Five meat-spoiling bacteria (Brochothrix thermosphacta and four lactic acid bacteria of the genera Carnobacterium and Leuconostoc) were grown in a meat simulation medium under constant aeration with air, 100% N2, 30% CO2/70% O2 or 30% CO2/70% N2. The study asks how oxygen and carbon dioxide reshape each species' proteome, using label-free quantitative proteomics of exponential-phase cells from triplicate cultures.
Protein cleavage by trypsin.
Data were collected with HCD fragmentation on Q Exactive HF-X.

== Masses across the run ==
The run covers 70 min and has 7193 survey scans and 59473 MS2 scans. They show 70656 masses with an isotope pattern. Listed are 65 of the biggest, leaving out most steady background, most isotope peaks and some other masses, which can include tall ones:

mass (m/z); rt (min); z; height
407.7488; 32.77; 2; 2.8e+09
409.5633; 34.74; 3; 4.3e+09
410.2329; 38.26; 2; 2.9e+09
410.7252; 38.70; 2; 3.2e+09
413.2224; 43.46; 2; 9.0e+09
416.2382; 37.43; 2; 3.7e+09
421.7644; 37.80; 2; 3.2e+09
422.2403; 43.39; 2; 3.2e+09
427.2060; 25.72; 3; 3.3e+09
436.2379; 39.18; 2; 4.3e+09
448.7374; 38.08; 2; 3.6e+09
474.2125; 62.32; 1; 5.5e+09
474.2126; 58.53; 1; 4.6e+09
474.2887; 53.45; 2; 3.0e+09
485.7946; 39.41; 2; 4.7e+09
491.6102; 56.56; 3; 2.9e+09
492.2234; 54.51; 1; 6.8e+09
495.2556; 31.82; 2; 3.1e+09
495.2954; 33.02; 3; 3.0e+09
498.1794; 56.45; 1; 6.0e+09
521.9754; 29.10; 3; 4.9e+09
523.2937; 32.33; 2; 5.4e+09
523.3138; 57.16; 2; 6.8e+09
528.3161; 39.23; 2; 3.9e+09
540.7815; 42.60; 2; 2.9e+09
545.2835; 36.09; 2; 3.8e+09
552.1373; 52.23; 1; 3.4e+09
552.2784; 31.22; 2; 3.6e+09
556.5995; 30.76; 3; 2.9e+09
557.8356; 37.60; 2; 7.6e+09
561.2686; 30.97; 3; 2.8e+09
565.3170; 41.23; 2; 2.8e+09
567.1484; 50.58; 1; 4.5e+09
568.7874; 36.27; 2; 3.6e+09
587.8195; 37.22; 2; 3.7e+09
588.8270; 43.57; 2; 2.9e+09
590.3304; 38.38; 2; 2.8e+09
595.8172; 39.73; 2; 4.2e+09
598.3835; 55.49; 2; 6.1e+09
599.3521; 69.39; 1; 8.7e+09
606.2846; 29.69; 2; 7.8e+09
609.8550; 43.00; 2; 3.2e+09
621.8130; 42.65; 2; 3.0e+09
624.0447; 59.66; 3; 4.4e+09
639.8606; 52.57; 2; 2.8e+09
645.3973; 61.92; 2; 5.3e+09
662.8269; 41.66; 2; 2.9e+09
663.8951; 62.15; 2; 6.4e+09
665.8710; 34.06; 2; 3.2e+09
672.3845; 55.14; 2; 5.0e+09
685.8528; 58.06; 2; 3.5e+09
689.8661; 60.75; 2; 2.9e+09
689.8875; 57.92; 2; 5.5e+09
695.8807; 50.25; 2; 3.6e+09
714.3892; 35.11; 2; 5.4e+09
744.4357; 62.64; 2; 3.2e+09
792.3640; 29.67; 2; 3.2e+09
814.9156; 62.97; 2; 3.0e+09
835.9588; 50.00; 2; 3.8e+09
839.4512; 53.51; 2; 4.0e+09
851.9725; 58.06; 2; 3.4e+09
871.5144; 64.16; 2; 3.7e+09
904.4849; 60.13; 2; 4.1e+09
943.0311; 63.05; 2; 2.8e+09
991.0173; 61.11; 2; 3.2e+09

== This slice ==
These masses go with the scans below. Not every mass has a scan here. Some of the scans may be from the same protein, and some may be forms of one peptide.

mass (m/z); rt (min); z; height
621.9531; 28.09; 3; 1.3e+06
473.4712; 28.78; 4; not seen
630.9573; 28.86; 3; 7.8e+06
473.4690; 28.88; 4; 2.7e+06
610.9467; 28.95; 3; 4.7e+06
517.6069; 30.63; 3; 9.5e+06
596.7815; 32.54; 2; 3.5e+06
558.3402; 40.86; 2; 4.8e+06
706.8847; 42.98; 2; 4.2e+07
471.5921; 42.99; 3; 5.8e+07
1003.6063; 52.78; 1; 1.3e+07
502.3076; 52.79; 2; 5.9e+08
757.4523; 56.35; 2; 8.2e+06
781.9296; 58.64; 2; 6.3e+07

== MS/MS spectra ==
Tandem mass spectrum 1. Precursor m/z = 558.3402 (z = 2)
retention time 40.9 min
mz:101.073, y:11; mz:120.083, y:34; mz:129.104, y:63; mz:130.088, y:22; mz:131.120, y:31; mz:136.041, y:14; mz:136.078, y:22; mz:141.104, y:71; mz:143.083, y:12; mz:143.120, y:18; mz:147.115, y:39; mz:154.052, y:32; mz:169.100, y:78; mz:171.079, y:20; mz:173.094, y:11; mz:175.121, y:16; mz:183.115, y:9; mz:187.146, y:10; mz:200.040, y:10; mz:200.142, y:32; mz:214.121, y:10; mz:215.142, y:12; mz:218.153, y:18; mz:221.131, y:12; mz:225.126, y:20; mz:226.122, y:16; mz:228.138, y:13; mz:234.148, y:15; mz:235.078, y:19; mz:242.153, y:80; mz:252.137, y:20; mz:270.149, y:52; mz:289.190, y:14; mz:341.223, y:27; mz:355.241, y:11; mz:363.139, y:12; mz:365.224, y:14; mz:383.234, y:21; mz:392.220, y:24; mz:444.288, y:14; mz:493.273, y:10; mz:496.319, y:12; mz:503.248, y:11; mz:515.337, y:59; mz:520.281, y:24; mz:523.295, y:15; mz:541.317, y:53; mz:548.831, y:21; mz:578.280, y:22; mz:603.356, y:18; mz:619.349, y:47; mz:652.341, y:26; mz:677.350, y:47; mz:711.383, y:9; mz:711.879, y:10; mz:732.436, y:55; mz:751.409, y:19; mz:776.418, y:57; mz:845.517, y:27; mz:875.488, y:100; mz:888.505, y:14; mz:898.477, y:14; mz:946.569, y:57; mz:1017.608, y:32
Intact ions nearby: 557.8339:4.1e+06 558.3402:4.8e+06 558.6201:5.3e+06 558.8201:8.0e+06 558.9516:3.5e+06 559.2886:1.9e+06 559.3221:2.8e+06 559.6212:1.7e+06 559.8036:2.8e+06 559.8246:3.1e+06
Matched peaks: none made
Likeliest peptide: no reliable match

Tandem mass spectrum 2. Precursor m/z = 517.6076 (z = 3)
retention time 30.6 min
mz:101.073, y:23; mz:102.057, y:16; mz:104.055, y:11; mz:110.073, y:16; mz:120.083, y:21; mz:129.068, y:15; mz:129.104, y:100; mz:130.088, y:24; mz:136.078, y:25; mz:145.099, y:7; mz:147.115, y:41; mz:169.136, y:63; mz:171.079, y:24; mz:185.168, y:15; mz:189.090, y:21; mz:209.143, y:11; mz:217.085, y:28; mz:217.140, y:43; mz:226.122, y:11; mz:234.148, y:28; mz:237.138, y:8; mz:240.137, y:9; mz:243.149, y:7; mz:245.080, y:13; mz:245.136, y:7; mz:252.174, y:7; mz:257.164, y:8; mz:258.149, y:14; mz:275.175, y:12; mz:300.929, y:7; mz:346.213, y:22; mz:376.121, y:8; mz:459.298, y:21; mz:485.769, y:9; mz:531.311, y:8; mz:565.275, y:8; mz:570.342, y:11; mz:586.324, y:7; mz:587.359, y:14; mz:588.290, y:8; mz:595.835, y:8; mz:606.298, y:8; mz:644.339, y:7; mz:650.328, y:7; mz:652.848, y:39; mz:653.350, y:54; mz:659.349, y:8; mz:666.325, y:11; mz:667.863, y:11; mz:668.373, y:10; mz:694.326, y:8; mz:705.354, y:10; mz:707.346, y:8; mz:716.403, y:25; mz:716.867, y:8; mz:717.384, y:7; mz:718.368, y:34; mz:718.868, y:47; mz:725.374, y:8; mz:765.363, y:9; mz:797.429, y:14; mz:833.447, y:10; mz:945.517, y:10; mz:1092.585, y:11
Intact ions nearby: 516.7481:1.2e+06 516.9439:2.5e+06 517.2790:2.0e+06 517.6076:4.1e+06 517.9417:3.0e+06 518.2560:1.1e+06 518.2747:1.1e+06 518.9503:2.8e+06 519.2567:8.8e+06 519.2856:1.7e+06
Matched peaks:
* 129.104 = y1-H2O
* 147.115 = y1
* 217.085 = b2
* 716.403 = y6
* 130.088 = y1-NH3
* 101.073 = Imm-Q
* 346.213 = y3
* 189.090 = a2
* 120.083 = Imm-F
* 459.298 = y4
* 102.057 = Imm-E
* 258.149 = y2-NH3
* 587.359 = y5
* 275.175 = y2
* 667.863 = y11^2
* 1092.585 = y9
* 945.517 = y8
* 257.164 = y2-H2O
* 725.374 = y12^2
* 606.298 = b5
* 588.290 = b5-H2O
* 707.346 = b6
* 716.867 = y12-NH3^2
* 659.349 = y11-NH3^2
Likeliest peptide: TDNKFTQEQLAQK
Confidence: 99%
Source protein: Transcriptional regulator (CKN69_13030, A0A7Z8CWV9)

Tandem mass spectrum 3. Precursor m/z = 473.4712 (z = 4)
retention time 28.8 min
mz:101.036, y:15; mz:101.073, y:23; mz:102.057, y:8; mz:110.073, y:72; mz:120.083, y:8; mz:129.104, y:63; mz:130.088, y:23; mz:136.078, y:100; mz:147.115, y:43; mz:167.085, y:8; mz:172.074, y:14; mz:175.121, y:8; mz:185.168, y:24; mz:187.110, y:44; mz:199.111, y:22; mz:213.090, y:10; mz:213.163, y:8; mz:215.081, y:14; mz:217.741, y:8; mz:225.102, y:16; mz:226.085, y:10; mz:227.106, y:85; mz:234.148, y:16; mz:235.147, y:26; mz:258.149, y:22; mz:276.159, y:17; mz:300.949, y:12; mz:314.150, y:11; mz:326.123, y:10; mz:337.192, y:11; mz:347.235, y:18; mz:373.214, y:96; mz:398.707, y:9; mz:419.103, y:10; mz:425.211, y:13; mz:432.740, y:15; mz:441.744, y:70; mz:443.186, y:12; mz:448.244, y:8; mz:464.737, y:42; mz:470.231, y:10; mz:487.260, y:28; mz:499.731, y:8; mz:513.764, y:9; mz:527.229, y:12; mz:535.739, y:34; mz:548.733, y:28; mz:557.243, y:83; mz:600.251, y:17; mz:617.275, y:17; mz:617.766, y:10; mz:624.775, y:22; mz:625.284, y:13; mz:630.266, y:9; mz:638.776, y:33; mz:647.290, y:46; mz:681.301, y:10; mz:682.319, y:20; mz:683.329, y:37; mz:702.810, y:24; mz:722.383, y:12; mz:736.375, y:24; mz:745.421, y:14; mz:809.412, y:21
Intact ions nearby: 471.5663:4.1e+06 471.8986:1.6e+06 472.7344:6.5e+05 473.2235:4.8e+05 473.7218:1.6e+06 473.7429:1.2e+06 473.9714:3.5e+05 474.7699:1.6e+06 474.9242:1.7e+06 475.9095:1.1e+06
Matched peaks:
* 136.078 = Imm-Y
* 373.214 = y3
* 227.106 = PE internal
* 557.243 = b9^2
* 110.073 = Imm-H
* 129.104 = y1-H2O
* 187.110 = y3^2
* 147.115 = y1
* 638.776 = b10^2
* 548.733 = b9-NH3^2
* 487.260 = y4
* 702.810 = b11^2
* 130.088 = y1-NH3
* 101.073 = Imm-Q
* 258.149 = y2-H2O
* 199.111 = PE-CO internal
* 276.159 = y2
* 101.036 = b1
* 215.081 = b2
* 443.186 = b7^2
* 314.150 = b3
* 470.231 = y4-NH3
* 630.266 = b10-NH3^2
* 102.057 = Imm-E
* 499.731 = b8^2
Likeliest peptide: (+43.01)-GNVC(+57.02)HHHLDYQNPEK
Confidence: 85%
Source protein: Thioredoxin (CKN69_00505, A0A2R7ZY50)

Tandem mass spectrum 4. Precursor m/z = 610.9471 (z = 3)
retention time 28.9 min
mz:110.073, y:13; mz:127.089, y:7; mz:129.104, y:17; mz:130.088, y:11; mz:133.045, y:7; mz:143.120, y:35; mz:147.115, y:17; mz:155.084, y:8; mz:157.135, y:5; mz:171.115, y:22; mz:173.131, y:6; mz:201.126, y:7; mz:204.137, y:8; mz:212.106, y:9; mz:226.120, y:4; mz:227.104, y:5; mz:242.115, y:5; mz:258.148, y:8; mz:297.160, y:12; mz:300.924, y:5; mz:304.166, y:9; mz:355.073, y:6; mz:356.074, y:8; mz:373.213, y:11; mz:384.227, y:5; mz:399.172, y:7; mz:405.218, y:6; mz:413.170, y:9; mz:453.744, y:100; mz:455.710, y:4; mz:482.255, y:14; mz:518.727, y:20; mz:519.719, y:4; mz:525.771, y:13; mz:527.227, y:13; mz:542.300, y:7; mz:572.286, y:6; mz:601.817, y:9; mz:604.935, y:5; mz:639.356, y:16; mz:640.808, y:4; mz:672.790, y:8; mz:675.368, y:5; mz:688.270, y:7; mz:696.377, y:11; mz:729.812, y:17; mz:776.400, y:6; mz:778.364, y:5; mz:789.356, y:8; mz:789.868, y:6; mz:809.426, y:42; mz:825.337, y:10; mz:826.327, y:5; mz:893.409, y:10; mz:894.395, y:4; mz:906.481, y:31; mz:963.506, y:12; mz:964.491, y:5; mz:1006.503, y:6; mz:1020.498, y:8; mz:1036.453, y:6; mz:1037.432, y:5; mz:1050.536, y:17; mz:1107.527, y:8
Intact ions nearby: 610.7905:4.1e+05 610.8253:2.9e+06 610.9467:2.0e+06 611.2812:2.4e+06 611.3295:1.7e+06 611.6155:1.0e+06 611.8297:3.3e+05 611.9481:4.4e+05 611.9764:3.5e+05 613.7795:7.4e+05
Against scan 3, this peptide measures about 60.04 Da lighter. Recurring here: that scan's y1 and y3. Moved by the same mass, divided by the ion's charge: that scan's b7^2 to 413.170, b9^2 to 527.227, b11^2 to 672.790.
Matched peaks:
* 147.115 = y1
* 129.104 = y1-H2O
* 729.812 = b12^2
* 110.073 = Imm-H
* 527.227 = b9^2
* 373.213 = y3
* 130.088 = y1-NH3
* 825.337 = b7
* 893.409 = y7
* 413.170 = b7^2
* 258.148 = y2-H2O
* 672.790 = b11^2
* 789.356 = y12^2
* 688.270 = b6
* 133.045 = Imm-C(cam)
* 1006.503 = y8
* 572.286 = y9^2
* 604.935 = parent-H2O^3
* 226.120 = a3
* 640.808 = y10^2
Likeliest peptide: GN(-17.03)VC(+57.02)HHHLDYQNPEK
Confidence: 70%
Source protein: Thioredoxin (CKN69_00505, A0A2R7ZY50), if the peptide is right

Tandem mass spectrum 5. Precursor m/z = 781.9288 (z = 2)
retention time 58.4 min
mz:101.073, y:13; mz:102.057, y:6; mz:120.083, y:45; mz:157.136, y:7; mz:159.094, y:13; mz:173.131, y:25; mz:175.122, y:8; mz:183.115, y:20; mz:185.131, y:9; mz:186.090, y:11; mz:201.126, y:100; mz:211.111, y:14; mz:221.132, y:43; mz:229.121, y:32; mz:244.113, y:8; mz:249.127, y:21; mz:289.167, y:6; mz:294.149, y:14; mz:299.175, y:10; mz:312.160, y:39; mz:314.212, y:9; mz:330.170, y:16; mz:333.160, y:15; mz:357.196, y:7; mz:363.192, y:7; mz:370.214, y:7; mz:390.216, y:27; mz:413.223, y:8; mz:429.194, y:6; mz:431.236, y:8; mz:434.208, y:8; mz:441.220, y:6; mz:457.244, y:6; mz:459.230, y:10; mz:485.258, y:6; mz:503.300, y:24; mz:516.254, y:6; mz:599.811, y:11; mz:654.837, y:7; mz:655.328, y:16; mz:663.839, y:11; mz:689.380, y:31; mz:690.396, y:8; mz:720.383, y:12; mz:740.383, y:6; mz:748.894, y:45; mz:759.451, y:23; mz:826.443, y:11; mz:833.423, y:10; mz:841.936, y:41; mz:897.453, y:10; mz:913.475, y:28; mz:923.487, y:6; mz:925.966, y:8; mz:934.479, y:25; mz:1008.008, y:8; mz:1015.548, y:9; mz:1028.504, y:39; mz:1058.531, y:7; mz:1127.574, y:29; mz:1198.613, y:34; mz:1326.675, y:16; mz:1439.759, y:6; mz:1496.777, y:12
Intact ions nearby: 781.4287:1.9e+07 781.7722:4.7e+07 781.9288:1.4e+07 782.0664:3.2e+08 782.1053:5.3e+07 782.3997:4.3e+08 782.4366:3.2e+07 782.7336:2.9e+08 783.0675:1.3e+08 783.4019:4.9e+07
Matched peaks: none made
Likeliest peptide: no peptide assigned

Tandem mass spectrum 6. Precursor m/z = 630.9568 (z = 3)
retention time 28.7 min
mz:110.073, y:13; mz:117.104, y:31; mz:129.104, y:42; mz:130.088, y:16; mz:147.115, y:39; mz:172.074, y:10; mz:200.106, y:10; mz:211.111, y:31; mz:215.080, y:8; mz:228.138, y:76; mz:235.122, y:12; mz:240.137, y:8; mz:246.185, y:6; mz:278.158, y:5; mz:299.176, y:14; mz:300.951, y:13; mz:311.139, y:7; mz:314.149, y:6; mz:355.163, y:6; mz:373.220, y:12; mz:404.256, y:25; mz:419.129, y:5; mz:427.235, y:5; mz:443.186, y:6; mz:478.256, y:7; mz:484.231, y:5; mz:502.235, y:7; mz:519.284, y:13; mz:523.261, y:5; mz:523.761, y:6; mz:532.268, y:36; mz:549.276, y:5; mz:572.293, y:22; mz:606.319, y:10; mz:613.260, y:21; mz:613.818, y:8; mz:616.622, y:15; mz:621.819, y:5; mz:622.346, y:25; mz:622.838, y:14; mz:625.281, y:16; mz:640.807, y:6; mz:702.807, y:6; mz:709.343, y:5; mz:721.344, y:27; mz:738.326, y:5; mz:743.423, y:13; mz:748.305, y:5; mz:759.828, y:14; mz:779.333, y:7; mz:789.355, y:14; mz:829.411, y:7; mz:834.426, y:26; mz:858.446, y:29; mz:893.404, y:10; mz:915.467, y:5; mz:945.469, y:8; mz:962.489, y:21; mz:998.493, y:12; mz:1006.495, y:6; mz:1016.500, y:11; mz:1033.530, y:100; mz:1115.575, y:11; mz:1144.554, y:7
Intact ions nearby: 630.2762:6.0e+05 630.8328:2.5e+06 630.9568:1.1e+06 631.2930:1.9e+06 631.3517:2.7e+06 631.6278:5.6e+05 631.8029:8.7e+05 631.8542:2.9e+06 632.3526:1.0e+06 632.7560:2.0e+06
Same neutral mass as scan 3, in a different charge state and at about the same time. The peaks in common include scan 3's b2, b3, b7^2, b11^2 and y1.
Matched peaks:
* 129.104 = y1-H2O
* 147.115 = y1
* 625.281 = parent-NH3^3
* 130.088 = y1-NH3
* 759.828 = b12^2
* 789.355 = y12^2
* 110.073 = Imm-H
* 893.404 = y7
* 215.080 = b2
* 1006.495 = y8
* 314.149 = b3
* 640.807 = y10^2
* 702.807 = b11^2
* 443.186 = b7^2
* 709.343 = y11^2
* 748.305 = b6
Likeliest peptide: (+43.01)-GNVC(+57.02)HHHLDYQNPEK
Confidence: 85%
Source protein: Thioredoxin (CKN69_00505, A0A2R7ZY50)

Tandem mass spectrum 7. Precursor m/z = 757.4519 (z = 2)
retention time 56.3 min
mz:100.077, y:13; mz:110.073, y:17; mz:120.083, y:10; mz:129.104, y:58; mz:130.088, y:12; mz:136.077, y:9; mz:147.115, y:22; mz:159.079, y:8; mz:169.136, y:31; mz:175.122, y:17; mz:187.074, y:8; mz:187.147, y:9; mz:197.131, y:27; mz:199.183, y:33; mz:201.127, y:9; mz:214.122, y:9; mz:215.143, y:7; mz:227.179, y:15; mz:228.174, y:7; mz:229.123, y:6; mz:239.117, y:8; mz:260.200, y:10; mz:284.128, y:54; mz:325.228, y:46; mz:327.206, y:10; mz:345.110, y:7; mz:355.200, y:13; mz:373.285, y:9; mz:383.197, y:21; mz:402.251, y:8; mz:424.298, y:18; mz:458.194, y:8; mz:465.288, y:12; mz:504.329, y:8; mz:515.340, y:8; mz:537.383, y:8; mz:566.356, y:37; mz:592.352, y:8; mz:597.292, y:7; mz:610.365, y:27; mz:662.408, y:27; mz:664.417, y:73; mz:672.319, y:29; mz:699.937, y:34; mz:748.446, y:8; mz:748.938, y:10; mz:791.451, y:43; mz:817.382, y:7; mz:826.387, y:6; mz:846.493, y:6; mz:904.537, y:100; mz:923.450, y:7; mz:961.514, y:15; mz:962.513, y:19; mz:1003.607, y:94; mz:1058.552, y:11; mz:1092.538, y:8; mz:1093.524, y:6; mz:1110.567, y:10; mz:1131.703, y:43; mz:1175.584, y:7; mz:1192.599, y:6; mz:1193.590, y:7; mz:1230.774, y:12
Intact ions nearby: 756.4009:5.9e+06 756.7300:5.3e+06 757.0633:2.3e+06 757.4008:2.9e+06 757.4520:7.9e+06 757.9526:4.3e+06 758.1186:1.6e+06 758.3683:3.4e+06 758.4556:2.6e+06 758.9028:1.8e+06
Matched peaks:
* 904.537 = y7
* 1003.607 = y8
* 664.417 = y11^2
* 284.128 = b3
* 325.228 = PVK internal
* 1131.703 = y9
* 791.451 = y6
* 566.356 = y9^2
* 699.937 = y12^2
* 169.136 = PV-CO internal
* 662.408 = y5
* 197.131 = PV internal
* 610.365 = b6
* 383.197 = b4
* 424.298 = PVKV internal
* 175.122 = y1
* 355.200 = a4
* 1230.774 = y10
* 748.938 = parent-NH3^2
* 120.083 = Imm-F
* 537.383 = PVKVI internal
* 187.074 = b2
* 402.251 = y3
* 592.352 = b6-H2O
* 748.446 = parent-H2O^2
* 159.079 = a2
* 515.340 = y4
* 228.174 = VK internal
Likeliest peptide: DAPVKVIEFINIR
Confidence: 99%
Source protein: Thioredoxin (CKN69_00505, A0A2R7ZY50)

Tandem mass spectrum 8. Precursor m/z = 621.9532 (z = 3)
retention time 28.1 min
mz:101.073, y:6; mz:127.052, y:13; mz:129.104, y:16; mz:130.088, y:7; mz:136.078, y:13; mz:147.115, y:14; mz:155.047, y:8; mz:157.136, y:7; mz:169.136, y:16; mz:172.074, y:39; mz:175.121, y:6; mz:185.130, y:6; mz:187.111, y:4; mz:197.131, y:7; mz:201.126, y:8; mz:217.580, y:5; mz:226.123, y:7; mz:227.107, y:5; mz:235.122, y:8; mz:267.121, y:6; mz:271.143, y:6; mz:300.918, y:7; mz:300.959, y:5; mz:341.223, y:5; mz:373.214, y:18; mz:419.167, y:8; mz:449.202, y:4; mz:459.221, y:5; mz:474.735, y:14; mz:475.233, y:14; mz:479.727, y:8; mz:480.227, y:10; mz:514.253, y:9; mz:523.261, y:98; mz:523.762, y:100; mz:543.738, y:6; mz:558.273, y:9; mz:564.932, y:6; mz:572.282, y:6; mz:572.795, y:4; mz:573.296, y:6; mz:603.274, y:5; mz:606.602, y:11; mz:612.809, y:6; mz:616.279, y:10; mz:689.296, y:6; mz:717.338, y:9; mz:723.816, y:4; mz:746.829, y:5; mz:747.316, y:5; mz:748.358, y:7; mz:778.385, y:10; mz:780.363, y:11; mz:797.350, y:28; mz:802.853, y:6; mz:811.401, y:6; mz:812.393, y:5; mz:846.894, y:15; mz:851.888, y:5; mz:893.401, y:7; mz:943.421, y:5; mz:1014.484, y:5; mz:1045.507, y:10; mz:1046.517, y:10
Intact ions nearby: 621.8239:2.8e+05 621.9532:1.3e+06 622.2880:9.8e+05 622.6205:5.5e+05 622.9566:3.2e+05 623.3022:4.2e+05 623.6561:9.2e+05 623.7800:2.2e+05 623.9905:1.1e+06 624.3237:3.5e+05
Matched peaks:
* 172.074 = b2
* 797.350 = y12^2
* 373.214 = y3
* 129.104 = y1-H2O
* 846.894 = y13^2
* 147.115 = y1
* 136.078 = Imm-Y
* 778.385 = y6
* 616.279 = parent-NH3^3
* 717.338 = y11^2
* 155.047 = b2-NH3
* 130.088 = y1-NH3
* 893.401 = y7
* 101.073 = Imm-Q
* 271.143 = b3
* 564.932 = y13^3
* 689.296 = b11^2
* 543.738 = b9^2
* 572.282 = y9^2
* 187.111 = y3^2
Likeliest peptide: GNVC(+57.02)H(+15.99)HHLDYQNPEK
Confidence: 30%
Other candidates: GNVC(+57.02)HH(+15.99)HLDYQNPEK [30%]; GNVC(+57.02)HHH(+15.99)LDYQNPEK [10%]
Same sequence; the site is what is uncertain.
Source protein: Thioredoxin (CKN69_00505, A0A2R7ZY50), if the peptide is right

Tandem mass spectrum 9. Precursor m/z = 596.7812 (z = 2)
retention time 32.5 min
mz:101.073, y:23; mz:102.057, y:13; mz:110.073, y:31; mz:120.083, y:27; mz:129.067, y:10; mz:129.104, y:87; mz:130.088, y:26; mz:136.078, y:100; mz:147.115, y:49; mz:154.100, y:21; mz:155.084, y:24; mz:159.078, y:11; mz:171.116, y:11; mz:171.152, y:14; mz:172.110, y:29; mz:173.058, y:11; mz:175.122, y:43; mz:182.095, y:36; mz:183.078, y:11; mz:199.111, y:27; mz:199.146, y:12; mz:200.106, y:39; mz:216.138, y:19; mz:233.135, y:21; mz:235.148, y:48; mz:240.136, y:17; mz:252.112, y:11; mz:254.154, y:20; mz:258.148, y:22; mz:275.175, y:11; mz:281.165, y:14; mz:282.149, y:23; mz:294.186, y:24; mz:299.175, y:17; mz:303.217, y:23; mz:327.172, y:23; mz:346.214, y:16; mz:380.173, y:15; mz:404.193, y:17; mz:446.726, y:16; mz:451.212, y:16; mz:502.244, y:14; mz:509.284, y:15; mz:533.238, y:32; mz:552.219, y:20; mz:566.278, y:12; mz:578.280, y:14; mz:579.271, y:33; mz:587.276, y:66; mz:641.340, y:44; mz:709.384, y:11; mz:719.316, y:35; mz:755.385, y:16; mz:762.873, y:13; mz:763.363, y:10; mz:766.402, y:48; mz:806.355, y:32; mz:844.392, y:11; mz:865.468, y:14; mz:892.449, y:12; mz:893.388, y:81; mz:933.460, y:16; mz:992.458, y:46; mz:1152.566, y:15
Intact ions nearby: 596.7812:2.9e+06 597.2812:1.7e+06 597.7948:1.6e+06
Matched peaks:
* 893.388 = y7
* 587.276 = parent-H2O^2
* 992.458 = y8
* 175.122 = y1
* 200.106 = b2
* 182.095 = b2-H2O
* 719.316 = y5
* 806.355 = y6
* 533.238 = y4
* 172.110 = a2
* 101.073 = a1
* 282.149 = b3-NH3
* 258.148 = AVS internal
* 240.136 = AVS-H2O internal
* 299.175 = b3
* 404.193 = y3
* 281.165 = b3-H2O
* 102.057 = Imm-E
* 183.078 = b2-NH3
Likeliest peptide: QAVSSWENDR picked at isotope +1
Confidence: 99%
Source protein: Transcriptional regulator (CKN69_13030, A0A7Z8CWV9)

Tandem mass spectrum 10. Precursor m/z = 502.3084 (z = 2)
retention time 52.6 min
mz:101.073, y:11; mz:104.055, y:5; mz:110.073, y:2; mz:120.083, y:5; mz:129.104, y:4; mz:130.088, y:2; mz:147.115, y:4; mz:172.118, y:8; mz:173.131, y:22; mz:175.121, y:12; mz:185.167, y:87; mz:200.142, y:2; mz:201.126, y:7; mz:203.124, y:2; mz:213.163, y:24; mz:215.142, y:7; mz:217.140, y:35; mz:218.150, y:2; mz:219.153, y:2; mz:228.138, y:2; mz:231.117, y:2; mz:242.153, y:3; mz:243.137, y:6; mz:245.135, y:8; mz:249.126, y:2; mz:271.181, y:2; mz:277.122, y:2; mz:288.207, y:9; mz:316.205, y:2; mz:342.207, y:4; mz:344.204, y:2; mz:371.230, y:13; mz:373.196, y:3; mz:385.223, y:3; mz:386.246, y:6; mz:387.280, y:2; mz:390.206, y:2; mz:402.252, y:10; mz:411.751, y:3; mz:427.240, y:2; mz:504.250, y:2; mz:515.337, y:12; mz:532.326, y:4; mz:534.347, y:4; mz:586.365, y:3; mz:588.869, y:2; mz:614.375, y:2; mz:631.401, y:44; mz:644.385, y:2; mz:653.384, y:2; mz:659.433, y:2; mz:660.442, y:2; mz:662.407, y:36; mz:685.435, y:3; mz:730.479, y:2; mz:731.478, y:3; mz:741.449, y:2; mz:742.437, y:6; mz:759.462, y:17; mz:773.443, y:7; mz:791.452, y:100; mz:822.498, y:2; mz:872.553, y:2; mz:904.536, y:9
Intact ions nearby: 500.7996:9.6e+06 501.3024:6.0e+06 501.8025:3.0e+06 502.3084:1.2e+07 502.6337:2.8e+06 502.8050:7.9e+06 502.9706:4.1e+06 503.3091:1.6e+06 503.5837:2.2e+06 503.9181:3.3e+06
Relative to scan 7, the neutral mass is about 510.29 Da lighter. Recurring here: that scan's y1, y3, y4, y5, y6 and y7.
Matched peaks:
* 791.452 = y6
* 185.167 = a2
* 662.407 = y5
* 213.163 = b2
* 175.121 = y1
* 515.337 = y4
* 402.252 = y3
* 904.536 = y7
* 288.207 = y2
* 773.443 = y6-H2O
* 215.142 = IE-CO internal
* 243.137 = IE internal
* 120.083 = Imm-F
* 342.207 = b3
* 385.223 = y3-NH3
* 228.138 = IN internal
* 271.181 = y2-NH3
* 200.142 = IN-CO internal
* 277.122 = EF internal
* 390.206 = IEF internal
* 504.250 = EFIN internal
* 249.126 = EF-CO internal
Likeliest peptide: VIEFINIR
Confidence: 98%
Source protein: Thioredoxin (CKN69_00505, A0A2R7ZY50)
Probable co-eluting peptide: MIQPFVLR (2+, m/z 502.30): b2 245.135, b3 373.196, y3 387.280, y4 534.347, y5 631.401, y6 759.462, y7 872.553

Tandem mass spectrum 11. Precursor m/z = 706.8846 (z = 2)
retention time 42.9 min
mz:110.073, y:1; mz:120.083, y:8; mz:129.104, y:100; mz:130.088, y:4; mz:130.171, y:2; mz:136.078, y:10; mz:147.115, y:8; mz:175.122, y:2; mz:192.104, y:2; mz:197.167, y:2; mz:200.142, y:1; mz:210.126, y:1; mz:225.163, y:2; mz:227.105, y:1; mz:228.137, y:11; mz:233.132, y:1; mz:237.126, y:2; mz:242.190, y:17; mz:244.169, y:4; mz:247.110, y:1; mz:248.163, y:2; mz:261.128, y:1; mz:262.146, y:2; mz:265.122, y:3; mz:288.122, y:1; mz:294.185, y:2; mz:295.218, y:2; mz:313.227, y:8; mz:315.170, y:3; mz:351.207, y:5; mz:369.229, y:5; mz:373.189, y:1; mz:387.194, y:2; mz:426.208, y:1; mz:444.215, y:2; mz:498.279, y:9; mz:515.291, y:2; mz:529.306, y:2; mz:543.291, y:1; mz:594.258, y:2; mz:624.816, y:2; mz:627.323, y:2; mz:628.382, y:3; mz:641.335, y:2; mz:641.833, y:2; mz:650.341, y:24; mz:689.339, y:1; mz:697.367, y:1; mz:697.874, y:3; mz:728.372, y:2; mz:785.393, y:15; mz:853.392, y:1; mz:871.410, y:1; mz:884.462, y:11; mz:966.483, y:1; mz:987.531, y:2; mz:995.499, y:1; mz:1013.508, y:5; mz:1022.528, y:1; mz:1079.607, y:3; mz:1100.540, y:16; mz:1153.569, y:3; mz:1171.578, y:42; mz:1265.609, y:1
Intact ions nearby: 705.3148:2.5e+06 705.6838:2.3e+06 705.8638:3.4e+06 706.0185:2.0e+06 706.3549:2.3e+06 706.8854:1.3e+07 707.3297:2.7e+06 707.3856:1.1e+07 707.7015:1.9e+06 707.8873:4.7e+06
Matched peaks:
* 129.104 = y1-H2O
* 1171.578 = y11
* 650.341 = y12^2
* 242.190 = b2
* 1100.540 = y10
* 785.393 = y7
* 884.462 = y8
* 498.279 = y4
* 147.115 = y1
* 120.083 = Imm-F
* 313.227 = b3
* 1013.508 = y9
* 351.207 = y3
* 130.088 = y1-NH3
* 697.874 = parent-H2O^2
* 1153.569 = y11-H2O
* 294.185 = y2
* 529.306 = b5
* 728.372 = y6
* 627.323 = y5
* 225.163 = b2-NH3
* 641.833 = y12-NH3^2
* 295.218 = b3-H2O
* 641.335 = y12-H2O^2
* 387.194 = ASEV internal
* 200.142 = KA internal
* 288.122 = ASE internal
* 995.499 = y9-H2O
Likeliest peptide: IKASEVGTEFGFK
Confidence: 99%
Source protein: Thioredoxin (CKN69_00505, A0A2R7ZY50)

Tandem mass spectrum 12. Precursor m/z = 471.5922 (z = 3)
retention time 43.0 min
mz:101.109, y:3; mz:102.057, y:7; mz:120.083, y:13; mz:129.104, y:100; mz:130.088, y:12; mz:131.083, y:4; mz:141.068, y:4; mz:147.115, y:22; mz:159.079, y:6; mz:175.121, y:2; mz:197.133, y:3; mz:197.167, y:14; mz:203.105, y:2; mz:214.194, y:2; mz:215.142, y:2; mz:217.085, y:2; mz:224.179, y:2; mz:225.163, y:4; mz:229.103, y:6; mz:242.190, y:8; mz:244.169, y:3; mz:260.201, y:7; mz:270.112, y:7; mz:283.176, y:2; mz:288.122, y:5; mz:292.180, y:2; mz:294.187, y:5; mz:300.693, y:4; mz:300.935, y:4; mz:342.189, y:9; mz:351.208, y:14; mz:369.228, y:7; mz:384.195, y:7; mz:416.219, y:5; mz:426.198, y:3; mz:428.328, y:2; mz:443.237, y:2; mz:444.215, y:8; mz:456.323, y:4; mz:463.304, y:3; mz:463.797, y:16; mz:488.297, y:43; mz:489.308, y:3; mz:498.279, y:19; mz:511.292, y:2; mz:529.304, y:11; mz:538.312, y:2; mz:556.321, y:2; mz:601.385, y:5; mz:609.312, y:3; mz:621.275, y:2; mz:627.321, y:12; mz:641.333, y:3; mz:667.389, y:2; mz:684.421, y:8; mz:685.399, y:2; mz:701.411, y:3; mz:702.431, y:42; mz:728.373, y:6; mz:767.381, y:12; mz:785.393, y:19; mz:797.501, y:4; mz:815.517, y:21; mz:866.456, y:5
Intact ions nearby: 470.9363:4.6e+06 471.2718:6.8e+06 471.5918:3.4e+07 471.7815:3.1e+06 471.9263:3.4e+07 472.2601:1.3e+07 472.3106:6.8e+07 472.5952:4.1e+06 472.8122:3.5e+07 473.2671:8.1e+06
Same neutral mass as scan 11, in a different charge state and at about the same time. Recurring here: scan 11's b5, y1, y2, y3, y4, y5, y6 and y7.
Matched peaks:
* 129.104 = y1-H2O
* 147.115 = y1
* 498.279 = y4
* 785.393 = y7
* 351.208 = y3
* 120.083 = Imm-F
* 767.381 = y7-H2O
* 130.088 = y1-NH3
* 627.321 = y5
* 529.304 = b5
* 242.190 = b2
* 270.112 = ASE-H2O internal
* 102.057 = Imm-E
* 384.195 = y7-H2O^2
* 728.373 = y6
* 866.456 = y8-H2O
* 294.187 = y2
* 416.219 = KASE internal
* 288.122 = ASE internal
* 225.163 = b2-NH3
* 101.109 = Imm-K
* 641.333 = y12-H2O^2
* 609.312 = y5-H2O
* 224.179 = b2-H2O
* 685.399 = b7
* 511.292 = b5-H2O
* 667.389 = b7-H2O
* 214.194 = a2
Likeliest peptide: IKASEVGTEFGFK
Confidence: 99%
Source protein: Thioredoxin (CKN69_00505, A0A2R7ZY50)
Probable co-eluting peptide: KITIPMIK (2+, m/z 472.31): y2 260.201, b4 456.323, y4 488.297, y5 601.385, b6 684.421, y6 702.431, y7 815.517

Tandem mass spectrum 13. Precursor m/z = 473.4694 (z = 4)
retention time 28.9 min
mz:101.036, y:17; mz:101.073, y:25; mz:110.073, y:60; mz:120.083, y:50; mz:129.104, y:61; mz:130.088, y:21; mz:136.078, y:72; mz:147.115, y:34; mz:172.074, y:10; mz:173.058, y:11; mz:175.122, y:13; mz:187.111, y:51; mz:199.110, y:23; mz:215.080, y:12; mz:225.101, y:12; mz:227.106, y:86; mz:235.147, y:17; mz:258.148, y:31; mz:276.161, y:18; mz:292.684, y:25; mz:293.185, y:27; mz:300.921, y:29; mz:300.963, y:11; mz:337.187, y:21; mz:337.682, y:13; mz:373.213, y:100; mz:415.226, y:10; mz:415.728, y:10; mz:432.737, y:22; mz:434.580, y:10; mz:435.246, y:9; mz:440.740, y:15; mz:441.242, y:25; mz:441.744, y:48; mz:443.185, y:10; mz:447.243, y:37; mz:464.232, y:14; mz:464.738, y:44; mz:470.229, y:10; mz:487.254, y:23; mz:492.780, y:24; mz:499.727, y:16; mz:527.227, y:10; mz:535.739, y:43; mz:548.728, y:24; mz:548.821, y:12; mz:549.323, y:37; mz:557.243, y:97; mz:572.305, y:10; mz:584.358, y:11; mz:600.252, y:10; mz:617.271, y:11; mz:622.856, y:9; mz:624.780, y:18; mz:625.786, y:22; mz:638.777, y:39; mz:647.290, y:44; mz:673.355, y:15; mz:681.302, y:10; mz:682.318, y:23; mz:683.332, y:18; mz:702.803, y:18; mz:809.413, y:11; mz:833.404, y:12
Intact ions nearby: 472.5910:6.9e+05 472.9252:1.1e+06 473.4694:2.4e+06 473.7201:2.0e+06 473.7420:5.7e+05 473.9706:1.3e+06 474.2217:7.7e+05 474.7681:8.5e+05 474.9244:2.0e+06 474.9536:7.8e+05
The same neutral mass as scan 6, at another charge and at about the same time. Recurring here: scan 6's b2, b7^2, b11^2 and y1.
Matched peaks:
* 373.213 = y3
* 557.243 = b9^2
* 136.078 = Imm-Y
* 129.104 = y1-H2O
* 110.073 = Imm-H
* 187.111 = y3^2
* 638.777 = b10^2
* 147.115 = y1
* 258.148 = y2-H2O
* 101.073 = Imm-Q
* 548.728 = b9-NH3^2
* 487.254 = y4
* 130.088 = y1-NH3
* 276.161 = y2
* 702.803 = b11^2
* 101.036 = b1
* 499.727 = b8^2
* 215.080 = b2
* 470.229 = y4-NH3
* 443.185 = b7^2
Likeliest peptide: (+43.01)-GNVC(+57.02)HHHLDYQNPEK
Confidence: 85%
Source protein: Thioredoxin (CKN69_00505, A0A2R7ZY50)

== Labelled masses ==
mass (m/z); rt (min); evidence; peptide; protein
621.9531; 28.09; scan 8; GNVC(+57.02)H(+15.99)HHLDYQNPEK (only a guess); Thioredoxin (A0A2R7ZY50), if the peptide is right
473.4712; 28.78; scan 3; (+43.01)-GNVC(+57.02)HHHLDYQNPEK; Thioredoxin (A0A2R7ZY50)
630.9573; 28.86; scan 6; (+43.01)-GNVC(+57.02)HHHLDYQNPEK; Thioredoxin (A0A2R7ZY50)
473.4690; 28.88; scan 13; (+43.01)-GNVC(+57.02)HHHLDYQNPEK; Thioredoxin (A0A2R7ZY50)
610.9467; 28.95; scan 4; GN(-17.03)VC(+57.02)HHHLDYQNPEK (uncertain); Thioredoxin (A0A2R7ZY50), if the peptide is right
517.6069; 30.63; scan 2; TDNKFTQEQLAQK; Transcriptional regulator (A0A7Z8CWV9)
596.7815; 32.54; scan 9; QAVSSWENDR picked at isotope +1; Transcriptional regulator (A0A7Z8CWV9)
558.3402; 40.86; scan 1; unknown; -
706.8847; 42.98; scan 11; IKASEVGTEFGFK; Thioredoxin (A0A2R7ZY50)
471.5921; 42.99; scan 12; IKASEVGTEFGFK; Thioredoxin (A0A2R7ZY50)
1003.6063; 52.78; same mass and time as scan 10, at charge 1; VIEFINIR; Thioredoxin (A0A2R7ZY50)
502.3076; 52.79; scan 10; VIEFINIR; Thioredoxin (A0A2R7ZY50)
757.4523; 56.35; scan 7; DAPVKVIEFINIR; Thioredoxin (A0A2R7ZY50)
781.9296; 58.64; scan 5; unknown; -

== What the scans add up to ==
- Scans 2 and 9: 2 peptides of Transcriptional regulator (CKN69_13030, A0A7Z8CWV9). These scans cover residues 12-24 and 30-39 of its 148 residues.
- Scans 3, 6, 7, 10, 11, 12 and 13: 4 peptides of Thioredoxin (CKN69_00505, A0A2R7ZY50). These scans cover residues 6-18, 23-35 and 76-90 of its 176 residues. Scans 4 and 8 may belong here too.